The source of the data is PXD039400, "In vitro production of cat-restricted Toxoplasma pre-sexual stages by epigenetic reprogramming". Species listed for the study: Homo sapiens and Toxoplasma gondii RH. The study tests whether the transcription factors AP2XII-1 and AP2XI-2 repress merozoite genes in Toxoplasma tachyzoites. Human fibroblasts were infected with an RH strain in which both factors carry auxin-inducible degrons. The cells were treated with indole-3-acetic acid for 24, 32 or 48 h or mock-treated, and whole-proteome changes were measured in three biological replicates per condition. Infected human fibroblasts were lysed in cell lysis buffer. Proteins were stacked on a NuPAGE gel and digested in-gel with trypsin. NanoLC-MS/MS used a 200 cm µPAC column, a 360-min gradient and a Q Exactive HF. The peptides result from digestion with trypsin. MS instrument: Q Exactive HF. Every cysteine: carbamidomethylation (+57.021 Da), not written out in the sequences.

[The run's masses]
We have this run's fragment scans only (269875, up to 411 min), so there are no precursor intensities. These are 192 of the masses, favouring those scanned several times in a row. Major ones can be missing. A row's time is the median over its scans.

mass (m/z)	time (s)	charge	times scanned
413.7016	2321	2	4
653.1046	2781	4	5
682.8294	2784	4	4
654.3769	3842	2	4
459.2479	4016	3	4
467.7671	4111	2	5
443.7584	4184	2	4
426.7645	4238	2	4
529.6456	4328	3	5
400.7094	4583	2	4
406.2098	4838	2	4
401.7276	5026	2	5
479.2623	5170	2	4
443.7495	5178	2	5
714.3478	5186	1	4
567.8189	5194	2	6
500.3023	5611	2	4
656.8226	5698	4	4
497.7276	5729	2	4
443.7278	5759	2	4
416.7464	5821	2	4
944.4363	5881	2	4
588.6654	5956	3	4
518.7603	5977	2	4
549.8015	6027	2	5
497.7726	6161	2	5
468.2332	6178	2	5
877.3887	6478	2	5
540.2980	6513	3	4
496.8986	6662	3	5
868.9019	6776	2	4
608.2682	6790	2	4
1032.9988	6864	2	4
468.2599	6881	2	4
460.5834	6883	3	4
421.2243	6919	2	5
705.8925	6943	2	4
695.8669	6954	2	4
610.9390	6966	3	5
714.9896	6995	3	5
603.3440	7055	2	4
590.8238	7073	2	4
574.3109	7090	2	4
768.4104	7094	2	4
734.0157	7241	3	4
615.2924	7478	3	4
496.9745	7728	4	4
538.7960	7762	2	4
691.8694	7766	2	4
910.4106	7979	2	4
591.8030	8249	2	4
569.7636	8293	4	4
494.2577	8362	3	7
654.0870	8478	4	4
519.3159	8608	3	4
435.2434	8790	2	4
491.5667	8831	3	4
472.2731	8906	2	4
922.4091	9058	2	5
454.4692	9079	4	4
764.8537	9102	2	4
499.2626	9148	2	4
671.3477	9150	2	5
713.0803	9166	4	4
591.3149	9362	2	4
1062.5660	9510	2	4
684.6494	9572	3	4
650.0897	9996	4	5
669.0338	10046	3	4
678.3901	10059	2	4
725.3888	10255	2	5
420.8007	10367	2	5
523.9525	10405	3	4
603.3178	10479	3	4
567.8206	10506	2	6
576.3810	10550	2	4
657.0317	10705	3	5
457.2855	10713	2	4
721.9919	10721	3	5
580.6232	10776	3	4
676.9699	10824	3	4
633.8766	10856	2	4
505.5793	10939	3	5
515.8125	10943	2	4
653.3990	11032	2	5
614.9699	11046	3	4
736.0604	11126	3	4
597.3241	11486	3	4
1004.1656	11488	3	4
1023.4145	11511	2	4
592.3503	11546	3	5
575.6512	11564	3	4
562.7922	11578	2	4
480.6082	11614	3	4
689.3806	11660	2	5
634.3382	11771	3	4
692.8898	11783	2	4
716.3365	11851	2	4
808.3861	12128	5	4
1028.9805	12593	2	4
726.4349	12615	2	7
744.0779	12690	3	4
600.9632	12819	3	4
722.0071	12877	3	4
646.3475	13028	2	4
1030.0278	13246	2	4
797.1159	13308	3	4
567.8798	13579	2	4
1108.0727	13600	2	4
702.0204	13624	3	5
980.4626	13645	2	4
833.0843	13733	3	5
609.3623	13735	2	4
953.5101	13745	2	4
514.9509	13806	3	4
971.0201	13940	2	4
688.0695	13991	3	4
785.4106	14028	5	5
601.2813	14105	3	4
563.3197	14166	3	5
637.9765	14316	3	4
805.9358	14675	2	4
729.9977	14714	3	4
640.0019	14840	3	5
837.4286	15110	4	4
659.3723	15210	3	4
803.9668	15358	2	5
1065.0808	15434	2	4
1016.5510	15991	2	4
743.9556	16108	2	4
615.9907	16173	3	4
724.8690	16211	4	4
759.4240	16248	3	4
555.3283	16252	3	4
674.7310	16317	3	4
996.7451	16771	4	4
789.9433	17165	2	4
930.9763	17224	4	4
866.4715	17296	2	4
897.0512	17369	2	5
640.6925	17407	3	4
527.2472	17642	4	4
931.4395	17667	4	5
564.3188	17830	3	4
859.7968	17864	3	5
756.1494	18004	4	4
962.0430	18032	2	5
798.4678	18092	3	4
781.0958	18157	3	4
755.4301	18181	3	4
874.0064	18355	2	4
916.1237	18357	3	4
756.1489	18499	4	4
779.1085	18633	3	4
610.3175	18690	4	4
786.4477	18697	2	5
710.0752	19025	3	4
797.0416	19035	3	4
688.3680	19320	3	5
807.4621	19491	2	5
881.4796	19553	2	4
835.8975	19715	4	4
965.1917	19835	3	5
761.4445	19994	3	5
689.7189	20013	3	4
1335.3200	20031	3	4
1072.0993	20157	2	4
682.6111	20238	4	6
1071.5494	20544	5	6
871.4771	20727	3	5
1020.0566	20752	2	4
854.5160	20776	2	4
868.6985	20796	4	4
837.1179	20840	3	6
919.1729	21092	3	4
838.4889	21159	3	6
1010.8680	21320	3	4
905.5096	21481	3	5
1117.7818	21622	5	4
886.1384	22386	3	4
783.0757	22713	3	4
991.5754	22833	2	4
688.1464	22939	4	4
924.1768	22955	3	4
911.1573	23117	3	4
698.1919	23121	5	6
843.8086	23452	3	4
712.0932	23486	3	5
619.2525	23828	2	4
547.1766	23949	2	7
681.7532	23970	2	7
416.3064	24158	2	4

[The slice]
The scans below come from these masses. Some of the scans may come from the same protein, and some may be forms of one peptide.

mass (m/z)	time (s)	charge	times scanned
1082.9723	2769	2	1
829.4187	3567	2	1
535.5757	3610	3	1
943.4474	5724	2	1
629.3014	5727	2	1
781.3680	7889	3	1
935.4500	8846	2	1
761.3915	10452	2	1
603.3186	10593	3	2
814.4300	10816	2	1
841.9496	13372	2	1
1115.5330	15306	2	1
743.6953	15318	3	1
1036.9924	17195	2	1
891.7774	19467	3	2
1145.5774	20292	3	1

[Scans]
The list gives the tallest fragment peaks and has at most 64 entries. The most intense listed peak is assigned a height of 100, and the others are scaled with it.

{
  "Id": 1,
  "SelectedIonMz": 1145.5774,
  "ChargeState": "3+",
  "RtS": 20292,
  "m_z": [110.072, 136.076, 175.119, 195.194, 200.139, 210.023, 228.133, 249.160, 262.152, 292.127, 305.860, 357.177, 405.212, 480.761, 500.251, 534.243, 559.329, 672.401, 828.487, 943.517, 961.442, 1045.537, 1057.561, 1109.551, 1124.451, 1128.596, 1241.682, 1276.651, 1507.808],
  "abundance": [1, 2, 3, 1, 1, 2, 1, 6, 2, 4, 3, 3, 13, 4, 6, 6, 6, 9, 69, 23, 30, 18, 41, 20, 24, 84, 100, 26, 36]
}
Fragment matches:
175.12 → y1 +R
672.40 → y6
828.49 → y8 +GV
943.52 → y9 +D
1057.56 → y10 +N
1128.60 → y11 +A
1241.68 → y12 +L
405.21 → b3 +LYQ
1045.54 → y21-18^2+
249.16 → a2
200.14 → internal QV-28
228.13 → internal QV
292.13 → internal YQ
357.18 → internal QVE
110.07 → imm(H)
136.08 → imm(Y)
Interpretation: LYQVEYAM[+15.9949]EAIGHAGTCLGILANDGVLLAAER
Probability correct: 90%

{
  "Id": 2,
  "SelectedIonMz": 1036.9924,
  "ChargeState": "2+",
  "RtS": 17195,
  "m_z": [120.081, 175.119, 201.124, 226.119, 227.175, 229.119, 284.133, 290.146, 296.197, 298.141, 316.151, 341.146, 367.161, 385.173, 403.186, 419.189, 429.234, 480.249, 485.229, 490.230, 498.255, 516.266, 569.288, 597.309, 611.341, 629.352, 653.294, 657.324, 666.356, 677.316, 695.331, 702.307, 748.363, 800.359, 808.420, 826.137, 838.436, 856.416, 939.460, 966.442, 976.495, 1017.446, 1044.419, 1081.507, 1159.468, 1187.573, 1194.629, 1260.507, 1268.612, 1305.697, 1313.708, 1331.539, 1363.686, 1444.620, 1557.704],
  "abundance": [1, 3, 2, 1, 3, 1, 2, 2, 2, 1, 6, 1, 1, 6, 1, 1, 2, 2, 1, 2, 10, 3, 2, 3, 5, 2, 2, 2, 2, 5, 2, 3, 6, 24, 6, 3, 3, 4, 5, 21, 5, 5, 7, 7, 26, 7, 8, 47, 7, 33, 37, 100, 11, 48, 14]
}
Fragment matches:
175.12 → y1 +R
290.15 → y2 +D
419.19 → y3 +E
490.23 → y4 +A
653.29 → y5 +Y
800.36 → y6 +F
1044.42 → y8 +ED
1159.47 → y9 +D
1260.51 → y10 +T
1331.54 → y11 +A
1444.62 → y12 +L
1557.70 → y13 +L
316.15 → b3 +SDL
429.23 → b4 +L
516.27 → b5 +S
629.35 → b6 +L
298.14 → b3-18
498.26 → b5-18
611.34 → b6-18
201.12 → internal LS
227.18 → internal LL
229.12 → internal DL
120.08 → imm(F)
Interpretation: SDLLSLLATDEDFYAEDR
Probability correct: 98%

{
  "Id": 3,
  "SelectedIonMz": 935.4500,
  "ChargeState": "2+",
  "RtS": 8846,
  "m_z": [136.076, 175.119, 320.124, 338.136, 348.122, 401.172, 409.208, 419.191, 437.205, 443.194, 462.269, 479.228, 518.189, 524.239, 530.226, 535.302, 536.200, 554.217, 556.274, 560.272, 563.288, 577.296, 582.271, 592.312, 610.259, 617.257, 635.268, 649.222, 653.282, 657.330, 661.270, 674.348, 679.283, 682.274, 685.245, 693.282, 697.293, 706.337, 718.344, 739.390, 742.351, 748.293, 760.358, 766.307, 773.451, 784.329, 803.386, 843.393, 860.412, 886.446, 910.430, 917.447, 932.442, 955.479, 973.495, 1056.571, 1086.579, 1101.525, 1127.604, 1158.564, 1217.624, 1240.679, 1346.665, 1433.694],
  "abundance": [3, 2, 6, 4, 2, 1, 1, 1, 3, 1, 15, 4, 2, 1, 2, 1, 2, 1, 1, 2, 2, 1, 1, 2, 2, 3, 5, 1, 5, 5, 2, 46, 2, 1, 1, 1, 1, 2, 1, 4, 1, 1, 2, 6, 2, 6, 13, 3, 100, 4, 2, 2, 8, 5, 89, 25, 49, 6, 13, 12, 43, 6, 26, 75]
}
Fragment matches:
175.12 → y1 +R
462.27 → y4 +STV
577.30 → y5 +D
674.35 → y6 +P
803.39 → y7 +E
860.41 → y8 +G
973.50 → y9 +L
1086.58 → y10 +I
1217.62 → y11 +M
1346.67 → y12 +E
1433.69 → y13 +S
338.14 → b3 +SSY
437.21 → b4 +V
524.24 → b5 +S
653.28 → b6 +E
560.27 → y5-17
843.39 → y8-17
955.48 → y9-18
320.12 → b3-18
419.19 → b4-18
635.27 → b6-18
766.31 → b7-18
409.21 → a4
348.12 → internal SEM
136.08 → imm(Y)
Interpretation: SSYVSEMILGEPDSTVR
Probability correct: 99%
Further peaks fit a co-eluting peptide: HTGPGILSM[+15.9949]ANAGPNTNGSQFFICTAK [z=3] - y4 479.23, y5 592.31, y7 886.45, y10 1158.56

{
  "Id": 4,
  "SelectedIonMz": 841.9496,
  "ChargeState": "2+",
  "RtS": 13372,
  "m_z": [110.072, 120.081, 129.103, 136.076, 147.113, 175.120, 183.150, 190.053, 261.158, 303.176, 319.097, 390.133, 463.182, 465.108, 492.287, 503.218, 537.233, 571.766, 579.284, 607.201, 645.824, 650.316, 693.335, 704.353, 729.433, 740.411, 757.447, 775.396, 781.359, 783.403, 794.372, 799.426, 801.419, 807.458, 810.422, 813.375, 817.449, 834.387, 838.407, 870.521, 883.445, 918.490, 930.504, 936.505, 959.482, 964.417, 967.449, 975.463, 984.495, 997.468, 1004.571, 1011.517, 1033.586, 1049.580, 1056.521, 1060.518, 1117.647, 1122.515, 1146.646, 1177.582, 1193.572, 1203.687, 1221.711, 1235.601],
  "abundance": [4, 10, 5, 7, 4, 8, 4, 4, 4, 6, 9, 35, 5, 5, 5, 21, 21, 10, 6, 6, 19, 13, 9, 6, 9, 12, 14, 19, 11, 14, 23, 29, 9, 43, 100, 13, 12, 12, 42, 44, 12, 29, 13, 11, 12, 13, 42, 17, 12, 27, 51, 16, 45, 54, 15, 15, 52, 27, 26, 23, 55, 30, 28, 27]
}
Fragment matches:
147.11 → y1 +K
537.23 → y4 +GW[+31.9898]D
650.32 → y5 +I
813.38 → y6 +Y
757.45 → b7
870.52 → b8 +L
1033.59 → b9 +Y
1203.69 → b11 +IG
129.10 → y1-18
463.18 → y3-17
740.41 → b7-17
120.08 → imm(F)
136.08 → imm(Y)
Interpretation: RPFGVSLLYIGW[+31.9898]DK
Probability correct: 40%

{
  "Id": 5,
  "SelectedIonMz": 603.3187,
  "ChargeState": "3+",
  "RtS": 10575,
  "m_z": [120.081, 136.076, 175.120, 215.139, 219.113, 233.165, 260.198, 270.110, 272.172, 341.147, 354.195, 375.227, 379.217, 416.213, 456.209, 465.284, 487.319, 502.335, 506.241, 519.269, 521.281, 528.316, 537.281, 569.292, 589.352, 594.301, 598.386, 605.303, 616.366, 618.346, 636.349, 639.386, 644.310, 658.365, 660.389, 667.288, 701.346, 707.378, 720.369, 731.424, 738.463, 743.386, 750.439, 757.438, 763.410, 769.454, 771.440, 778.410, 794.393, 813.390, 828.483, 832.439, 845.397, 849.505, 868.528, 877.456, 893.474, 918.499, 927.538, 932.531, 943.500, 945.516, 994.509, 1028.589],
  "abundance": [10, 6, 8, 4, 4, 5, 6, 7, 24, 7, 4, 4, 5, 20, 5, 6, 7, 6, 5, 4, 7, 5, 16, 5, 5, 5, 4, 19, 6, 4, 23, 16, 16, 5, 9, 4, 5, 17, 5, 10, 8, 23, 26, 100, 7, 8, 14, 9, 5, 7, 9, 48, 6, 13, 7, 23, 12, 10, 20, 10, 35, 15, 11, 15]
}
Fragment matches: no assignments
Interpretation: unknown
Several fragments fit a peptide of similar m/z: HAVASAVAATGLPALVMAR [z=3] - y1 175.12, b6 537.28, y5 589.35, b7 636.35, y6 660.39, y7 757.44, y9 927.54, y10 1028.59

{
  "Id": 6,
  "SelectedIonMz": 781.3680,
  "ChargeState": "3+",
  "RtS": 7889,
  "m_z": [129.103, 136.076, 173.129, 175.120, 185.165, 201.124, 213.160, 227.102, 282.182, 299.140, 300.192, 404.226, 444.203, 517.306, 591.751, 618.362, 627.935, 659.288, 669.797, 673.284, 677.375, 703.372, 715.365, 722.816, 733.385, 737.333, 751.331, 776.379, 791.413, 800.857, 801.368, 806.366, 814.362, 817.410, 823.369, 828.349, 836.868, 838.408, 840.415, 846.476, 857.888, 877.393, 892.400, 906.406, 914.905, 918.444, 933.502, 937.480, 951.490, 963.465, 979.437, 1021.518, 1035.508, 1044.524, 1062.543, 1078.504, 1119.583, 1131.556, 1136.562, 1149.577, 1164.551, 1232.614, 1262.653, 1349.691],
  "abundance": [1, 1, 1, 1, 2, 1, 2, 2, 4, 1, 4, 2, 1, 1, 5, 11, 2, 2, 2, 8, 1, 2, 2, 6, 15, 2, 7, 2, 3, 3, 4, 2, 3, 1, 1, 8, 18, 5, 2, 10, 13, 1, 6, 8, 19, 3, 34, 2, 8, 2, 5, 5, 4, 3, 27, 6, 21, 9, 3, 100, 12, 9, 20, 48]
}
Fragment matches:
776.38 → b8
669.80 → b12^2+
751.33 → b13^2+ +Y
800.86 → b14^2+ +V
857.89 → b15^2+ +N
914.91 → b16^2+ +N
906.41 → b16-17^2+
129.10 → a2
136.08 → imm(Y)
Interpretation: GVPADAQHHYFDYVNNPEVLG
Probability correct: 70%
Further peaks fit a co-eluting peptide: VLSISESIDTIQTR [z=2] - y1 175.12, b2 213.16, b3 300.19, y3 404.23, y5 618.36, y6 733.39, y8 933.50, y9 1062.54, y10 1149.58, y11 1262.65, y12 1349.69

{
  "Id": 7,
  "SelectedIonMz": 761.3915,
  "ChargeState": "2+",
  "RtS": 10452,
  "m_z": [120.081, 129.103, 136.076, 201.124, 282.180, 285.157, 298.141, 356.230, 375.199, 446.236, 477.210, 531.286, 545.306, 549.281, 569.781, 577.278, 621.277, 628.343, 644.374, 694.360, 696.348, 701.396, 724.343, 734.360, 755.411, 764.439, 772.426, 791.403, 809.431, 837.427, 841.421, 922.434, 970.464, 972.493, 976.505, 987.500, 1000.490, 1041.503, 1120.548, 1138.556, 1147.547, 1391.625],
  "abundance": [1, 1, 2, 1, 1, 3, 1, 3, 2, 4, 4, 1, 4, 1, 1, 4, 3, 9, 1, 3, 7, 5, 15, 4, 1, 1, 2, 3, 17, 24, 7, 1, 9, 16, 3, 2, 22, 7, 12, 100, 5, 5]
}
Fragment matches:
694.36 → y5
841.42 → y6 +F
970.46 → y7 +E
1041.50 → y8 +A
1138.56 → y9 +P
569.78 → y9^2+
285.16 → b4
477.21 → y3-17
1120.55 → y9-18
129.10 → a2
201.12 → internal SI
298.14 → internal PAE
120.08 → imm(F)
Interpretation: GVAGVPAEFSIW[+31.9898]TR
Probability correct: 40%

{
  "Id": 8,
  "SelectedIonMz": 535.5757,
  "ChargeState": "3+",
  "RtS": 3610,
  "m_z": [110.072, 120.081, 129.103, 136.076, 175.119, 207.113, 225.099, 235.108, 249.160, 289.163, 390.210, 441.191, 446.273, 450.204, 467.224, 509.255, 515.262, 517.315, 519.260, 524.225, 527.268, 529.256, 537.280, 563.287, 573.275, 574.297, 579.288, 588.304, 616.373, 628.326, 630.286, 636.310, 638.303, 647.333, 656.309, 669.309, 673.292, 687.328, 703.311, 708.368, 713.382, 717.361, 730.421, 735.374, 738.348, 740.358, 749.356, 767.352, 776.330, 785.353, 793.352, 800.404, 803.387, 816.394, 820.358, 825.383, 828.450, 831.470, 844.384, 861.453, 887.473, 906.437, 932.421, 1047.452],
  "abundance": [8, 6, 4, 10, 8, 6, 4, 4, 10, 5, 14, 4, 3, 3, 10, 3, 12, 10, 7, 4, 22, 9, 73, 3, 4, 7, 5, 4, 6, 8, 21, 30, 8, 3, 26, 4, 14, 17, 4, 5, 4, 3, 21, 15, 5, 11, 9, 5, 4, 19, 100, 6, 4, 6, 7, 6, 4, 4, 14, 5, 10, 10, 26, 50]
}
Fragment matches:
175.12 → y1 +R
289.16 → y3 +GG
390.21 → y4 +T
527.27 → y5 +H
656.31 → y6 +E
785.35 → y7 +E
932.42 → y8 +F
1047.45 → y9 +D
524.23 → y9^2+
225.10 → b2 +HS
673.29 → b6
820.36 → b7 +F
509.26 → y5-18
638.30 → y6-18
767.35 → y7-18
441.19 → b4-18
110.07 → imm(H)
120.08 → imm(F)
Interpretation: HSFSVDFEEHTGGR
Probability correct: 99%
Further peaks fit a co-eluting peptide: YIYYYER [z=2] - y3 467.22, y4 630.29, y5 793.35, y6 906.44

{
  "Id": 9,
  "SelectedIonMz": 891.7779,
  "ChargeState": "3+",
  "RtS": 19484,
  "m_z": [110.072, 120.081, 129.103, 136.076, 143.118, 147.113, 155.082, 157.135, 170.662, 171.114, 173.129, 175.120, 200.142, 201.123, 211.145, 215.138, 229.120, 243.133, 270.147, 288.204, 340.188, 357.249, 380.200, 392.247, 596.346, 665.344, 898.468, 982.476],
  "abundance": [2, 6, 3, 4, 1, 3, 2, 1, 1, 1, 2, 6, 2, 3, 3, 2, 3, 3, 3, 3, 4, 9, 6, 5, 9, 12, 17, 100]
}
Fragment matches: no assignments
Interpretation: unassigned

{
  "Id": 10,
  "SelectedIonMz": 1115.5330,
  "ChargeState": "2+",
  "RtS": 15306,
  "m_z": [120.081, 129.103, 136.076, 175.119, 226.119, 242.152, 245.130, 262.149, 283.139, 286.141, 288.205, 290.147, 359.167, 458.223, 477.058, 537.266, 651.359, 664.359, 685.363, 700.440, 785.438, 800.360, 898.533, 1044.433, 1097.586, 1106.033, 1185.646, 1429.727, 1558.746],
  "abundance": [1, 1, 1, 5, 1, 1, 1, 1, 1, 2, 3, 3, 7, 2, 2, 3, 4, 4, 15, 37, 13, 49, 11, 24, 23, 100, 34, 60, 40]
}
Fragment matches:
175.12 → y1 +R
290.15 → y2 +D
800.36 → y6
1044.43 → y8 +ED
359.17 → b3 +RSD
785.44 → b7
898.53 → b8 +L
1185.65 → b11 +ATD
1429.73 → b13 +ED
1558.75 → b14-18
1106.03 → precursor-18^2+
120.08 → imm(F)
136.08 → imm(Y)
Interpretation: RSDLLSLLATDEDFYAEDR via the M+1 peak
Probability correct: 90%

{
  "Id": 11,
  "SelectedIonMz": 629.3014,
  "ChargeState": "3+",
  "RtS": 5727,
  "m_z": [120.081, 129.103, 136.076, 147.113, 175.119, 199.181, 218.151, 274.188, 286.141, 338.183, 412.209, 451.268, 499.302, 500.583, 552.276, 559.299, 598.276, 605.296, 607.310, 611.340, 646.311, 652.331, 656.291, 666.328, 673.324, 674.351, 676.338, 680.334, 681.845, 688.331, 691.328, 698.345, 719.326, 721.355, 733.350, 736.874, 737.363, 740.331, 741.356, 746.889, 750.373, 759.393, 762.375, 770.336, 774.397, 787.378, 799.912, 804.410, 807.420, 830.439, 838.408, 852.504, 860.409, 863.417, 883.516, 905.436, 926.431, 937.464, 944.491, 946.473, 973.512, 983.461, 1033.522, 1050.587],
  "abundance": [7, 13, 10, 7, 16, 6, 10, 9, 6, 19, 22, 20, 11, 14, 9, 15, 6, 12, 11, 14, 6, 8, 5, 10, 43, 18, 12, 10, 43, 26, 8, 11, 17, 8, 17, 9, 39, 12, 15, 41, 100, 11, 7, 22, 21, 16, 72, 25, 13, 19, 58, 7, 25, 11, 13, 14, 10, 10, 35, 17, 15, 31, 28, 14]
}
Against scan 3, the neutral mass is about 16.00 Da heavier. Shared peaks include scan 3's y1, y6, y8 and y9.
Fragment matches:
175.12 → y1 +R
274.19 → y2 +V
674.35 → y6
860.41 → y8 +GE
973.51 → y9 +L
681.85 → y12^2+ +EM[+15.9949]I
673.32 → y12-17^2+
136.08 → imm(Y)
Interpretation: SSYVSEM[+15.9949]ILGEPDSTVR
Probability correct: 90%

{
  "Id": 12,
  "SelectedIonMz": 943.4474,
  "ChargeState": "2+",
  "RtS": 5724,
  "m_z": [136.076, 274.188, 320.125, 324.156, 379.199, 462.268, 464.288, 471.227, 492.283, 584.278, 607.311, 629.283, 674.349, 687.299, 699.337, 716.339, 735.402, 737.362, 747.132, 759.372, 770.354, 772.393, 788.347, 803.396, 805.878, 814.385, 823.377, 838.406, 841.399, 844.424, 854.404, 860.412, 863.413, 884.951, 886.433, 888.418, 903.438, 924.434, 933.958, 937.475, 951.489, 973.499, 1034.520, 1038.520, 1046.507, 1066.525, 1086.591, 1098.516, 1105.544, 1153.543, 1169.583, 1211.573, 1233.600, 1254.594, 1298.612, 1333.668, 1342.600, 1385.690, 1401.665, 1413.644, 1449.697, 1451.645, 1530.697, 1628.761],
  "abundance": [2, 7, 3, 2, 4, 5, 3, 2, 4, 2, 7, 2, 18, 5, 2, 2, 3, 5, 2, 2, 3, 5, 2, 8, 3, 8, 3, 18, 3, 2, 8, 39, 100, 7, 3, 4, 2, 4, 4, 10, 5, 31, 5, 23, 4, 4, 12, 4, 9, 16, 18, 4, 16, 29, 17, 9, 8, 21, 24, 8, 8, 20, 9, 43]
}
Same neutral mass as scan 11, in a different charge state and at about the same time. Shared peaks include that scan's y2, y6, y8 and y9.
Fragment matches:
274.19 → y2 +VR
462.27 → y4 +ST
674.35 → y6 +PD
803.40 → y7 +E
860.41 → y8 +G
973.50 → y9 +L
1086.59 → y10 +I
1449.70 → y13 +SEM[+15.9949]
1385.69 → y13-64
716.34 → y13-18^2+
320.13 → b3-18
136.08 → imm(Y)
Interpretation: SSYVSEM[+15.9949]ILGEPDSTVR
Probability correct: 99%
Further peaks fit a co-eluting peptide: SAPPEFTDTVTGQYDVR [z=2] - y6 737.36, y7 838.41, y8 937.48, y9 1038.52, y11 1254.59, y12 1401.67

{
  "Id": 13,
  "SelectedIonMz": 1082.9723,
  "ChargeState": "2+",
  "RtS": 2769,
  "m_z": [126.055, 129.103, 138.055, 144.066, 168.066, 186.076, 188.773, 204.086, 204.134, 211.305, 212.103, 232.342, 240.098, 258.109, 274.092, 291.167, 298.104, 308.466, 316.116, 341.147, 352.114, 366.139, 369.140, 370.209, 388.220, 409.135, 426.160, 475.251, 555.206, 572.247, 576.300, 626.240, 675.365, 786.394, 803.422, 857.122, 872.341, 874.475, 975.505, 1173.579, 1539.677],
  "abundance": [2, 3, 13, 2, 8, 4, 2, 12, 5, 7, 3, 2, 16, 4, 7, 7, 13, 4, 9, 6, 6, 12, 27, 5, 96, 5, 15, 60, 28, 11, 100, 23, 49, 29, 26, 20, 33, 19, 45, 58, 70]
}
Fragment matches:
204.13 → y2 +GK
291.17 → y3 +S
388.22 → y4 +P
475.25 → y5 +S
576.30 → y6 +T
675.37 → y7 +V
803.42 → y8 +Q
874.48 → y9 +A
975.51 → y10 +T
1539.68 → y15
240.10 → b2 +[-17.0265]-QQ
369.14 → b3 +E
426.16 → b4 +G
555.21 → b5 +E
626.24 → b6 +A
129.10 → y1-18
370.21 → y4-18
786.39 → y8-17
1173.58 → y12-64
352.11 → b3-17
409.14 → b4-17
212.10 → a2
341.15 → a3
258.11 → internal QE
298.10 → internal EGE-18
316.12 → internal EGE
Interpretation: [-17.0265]-QQEGEASSQDM[+15.9949]TAQVTSPSGK
Probability correct: 99%

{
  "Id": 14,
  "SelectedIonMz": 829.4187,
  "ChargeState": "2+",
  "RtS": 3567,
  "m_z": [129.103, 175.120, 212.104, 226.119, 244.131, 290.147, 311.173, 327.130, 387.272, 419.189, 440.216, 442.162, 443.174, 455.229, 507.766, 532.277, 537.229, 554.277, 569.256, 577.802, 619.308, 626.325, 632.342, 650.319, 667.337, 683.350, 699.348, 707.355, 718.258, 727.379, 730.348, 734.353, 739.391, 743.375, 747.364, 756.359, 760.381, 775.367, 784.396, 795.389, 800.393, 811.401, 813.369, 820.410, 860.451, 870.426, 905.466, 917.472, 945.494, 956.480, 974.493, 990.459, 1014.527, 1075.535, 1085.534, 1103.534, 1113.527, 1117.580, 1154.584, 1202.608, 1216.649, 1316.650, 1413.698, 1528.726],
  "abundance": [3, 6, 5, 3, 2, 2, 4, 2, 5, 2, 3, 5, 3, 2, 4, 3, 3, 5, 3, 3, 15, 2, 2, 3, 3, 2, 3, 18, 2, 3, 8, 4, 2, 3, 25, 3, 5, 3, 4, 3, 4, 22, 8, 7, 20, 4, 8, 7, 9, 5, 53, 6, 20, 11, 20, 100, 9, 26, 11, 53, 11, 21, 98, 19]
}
Fragment matches: no assignments
Interpretation: no peptide assigned

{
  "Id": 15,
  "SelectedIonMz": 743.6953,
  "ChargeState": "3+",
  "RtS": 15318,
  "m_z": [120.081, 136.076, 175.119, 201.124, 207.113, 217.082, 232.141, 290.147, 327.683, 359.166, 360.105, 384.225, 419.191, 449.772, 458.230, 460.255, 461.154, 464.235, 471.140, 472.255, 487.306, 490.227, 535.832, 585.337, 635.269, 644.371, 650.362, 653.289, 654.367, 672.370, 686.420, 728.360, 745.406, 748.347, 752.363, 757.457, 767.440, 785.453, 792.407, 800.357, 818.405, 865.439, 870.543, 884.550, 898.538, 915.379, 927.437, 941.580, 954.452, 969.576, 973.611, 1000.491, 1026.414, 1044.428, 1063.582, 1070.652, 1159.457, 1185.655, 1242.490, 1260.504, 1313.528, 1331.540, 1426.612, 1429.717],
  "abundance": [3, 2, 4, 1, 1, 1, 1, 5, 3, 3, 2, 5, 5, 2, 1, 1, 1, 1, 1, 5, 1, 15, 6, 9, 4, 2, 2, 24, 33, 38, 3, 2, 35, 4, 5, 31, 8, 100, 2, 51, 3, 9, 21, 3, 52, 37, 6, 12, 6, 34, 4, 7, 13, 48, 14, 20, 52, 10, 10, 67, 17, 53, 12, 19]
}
Compared with scan 2, this peptide measures about 156.09 Da heavier. The peaks in common include scan 2's y3, y4, y5, y6, y8, y9, y10 and y11. Moved by the same mass: that scan's b3 to 472.26 (b4 here), b4 to 585.34 (b5 here), b5 to 672.37 (b6 here), b6 to 785.45 (b7 here).
Fragment matches:
175.12 → y1 +R
290.15 → y2 +D
419.19 → y3 +E
490.23 → y4 +A
653.29 → y5 +Y
800.36 → y6 +F
915.38 → y7 +D
1044.43 → y8 +E
1159.46 → y9 +D
1260.50 → y10 +T
1331.54 → y11 +A
359.17 → b3 +RSD
472.26 → b4 +L
585.34 → b5 +L
672.37 → b6 +S
785.45 → b7 +L
898.54 → b8 +L
449.77 → b8^2+
969.58 → b9 +A
1185.66 → b11 +TD
1429.72 → b13 +ED
1026.41 → y8-18
1242.49 → y10-18
1313.53 → y11-18
1426.61 → y12-18
327.68 → b6-18^2+
767.44 → b7-18
384.23 → b7-18^2+
644.37 → a6
757.46 → a7
870.54 → a8
941.58 → a9
201.12 → internal LS
217.08 → internal TD
360.11 → internal DED
461.15 → internal TDED
120.08 → imm(F)
136.08 → imm(Y)
Interpretation: RSDLLSLLATDEDFYAEDR
Probability correct: 99%

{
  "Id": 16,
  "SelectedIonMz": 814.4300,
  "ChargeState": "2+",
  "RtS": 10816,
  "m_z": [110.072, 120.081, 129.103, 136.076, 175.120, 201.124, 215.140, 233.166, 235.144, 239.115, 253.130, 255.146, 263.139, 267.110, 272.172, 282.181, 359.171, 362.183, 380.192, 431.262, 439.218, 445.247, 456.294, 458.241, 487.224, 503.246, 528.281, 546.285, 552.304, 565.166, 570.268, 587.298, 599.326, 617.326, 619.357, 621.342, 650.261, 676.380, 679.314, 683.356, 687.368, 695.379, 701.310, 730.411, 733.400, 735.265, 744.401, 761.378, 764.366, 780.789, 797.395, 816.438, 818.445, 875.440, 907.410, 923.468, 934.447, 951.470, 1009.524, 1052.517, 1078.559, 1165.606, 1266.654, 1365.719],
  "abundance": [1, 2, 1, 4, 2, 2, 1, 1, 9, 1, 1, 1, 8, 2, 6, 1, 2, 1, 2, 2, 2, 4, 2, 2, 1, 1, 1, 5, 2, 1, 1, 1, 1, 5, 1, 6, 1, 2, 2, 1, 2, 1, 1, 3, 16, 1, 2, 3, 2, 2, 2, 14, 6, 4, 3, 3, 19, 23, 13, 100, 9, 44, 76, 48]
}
Fragment matches:
175.12 → y1 +R
272.17 → y2 +P
456.29 → y4 +AI
619.36 → y5 +Y
676.38 → y6 +G
733.40 → y7 +G
951.47 → y8 +W[+31.9898]
1052.52 → y9 +T
1165.61 → y10 +I
1266.65 → y11 +T
1365.72 → y12 +V
683.36 → y12^2+
263.14 → b2 +YV
255.15 → y2-17
934.45 → y8-17
445.25 → b4-18
235.14 → a2
201.12 → internal VT
215.14 → internal TI
282.18 → internal AIP
136.08 → imm(Y)
Interpretation: YVVTITW[+31.9898]GGYAIPR
Probability correct: 90%

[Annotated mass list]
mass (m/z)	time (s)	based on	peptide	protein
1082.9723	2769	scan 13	[-17.0265]-QQEGEASSQDM[+15.9949]TAQVTSPSGK	FLNC
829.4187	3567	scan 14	unknown	-
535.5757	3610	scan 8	HSFSVDFEEHTGGR	Serine/Arginine-related protein53 domain-containing (A0A125YNE3)
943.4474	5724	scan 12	SSYVSEM[+15.9949]ILGEPDSTVR	Serine/Arginine-related protein53 domain-containing (A0A125YNE3)
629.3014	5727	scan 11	SSYVSEM[+15.9949]ILGEPDSTVR	Serine/Arginine-related protein53 domain-containing (A0A125YNE3)
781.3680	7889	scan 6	GVPADAQHHYFDYVNNPEVLG (uncertain)	Serine/Arginine-related protein53 domain-containing (A0A125YNE3), if the peptide is right
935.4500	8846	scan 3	SSYVSEMILGEPDSTVR	Serine/Arginine-related protein53 domain-containing (A0A125YNE3)
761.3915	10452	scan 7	GVAGVPAEFSIW[+31.9898]TR (only a guess)	FLNC, if the peptide is right
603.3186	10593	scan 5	unknown	-
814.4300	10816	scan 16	YVVTITW[+31.9898]GGYAIPR	FLNC
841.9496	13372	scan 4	RPFGVSLLYIGW[+31.9898]DK (only a guess)	PSMA4, if the peptide is right
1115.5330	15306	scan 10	RSDLLSLLATDEDFYAEDR via the M+1 peak	Serine/Arginine-related protein53 domain-containing (A0A125YNE3)
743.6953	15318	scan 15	RSDLLSLLATDEDFYAEDR	Serine/Arginine-related protein53 domain-containing (A0A125YNE3)
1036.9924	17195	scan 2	SDLLSLLATDEDFYAEDR	Serine/Arginine-related protein53 domain-containing (A0A125YNE3)
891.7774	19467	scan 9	unknown	-
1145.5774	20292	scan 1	LYQVEYAM[+15.9949]EAIGHAGTCLGILANDGVLLAAER	PSMA4

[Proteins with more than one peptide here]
- Scans 2, 3, 8, 10, 11, 12 and 15: 4 peptides of Serine/Arginine-related protein53 domain-containing (BN1205_096590, A0A125YNE3, Toxoplasma gondii). These scans cover residues 303-321, 329-345 and 358-371 of its 443 residues. Scan 6 may belong here too.
- Scans 13 and 16: 2 peptides of Filamin-C (FLNC, Q14315, Homo sapiens). These scans cover residues 545-558 and 2240-2260 of its 2725 residues. Scan 7 may belong here too.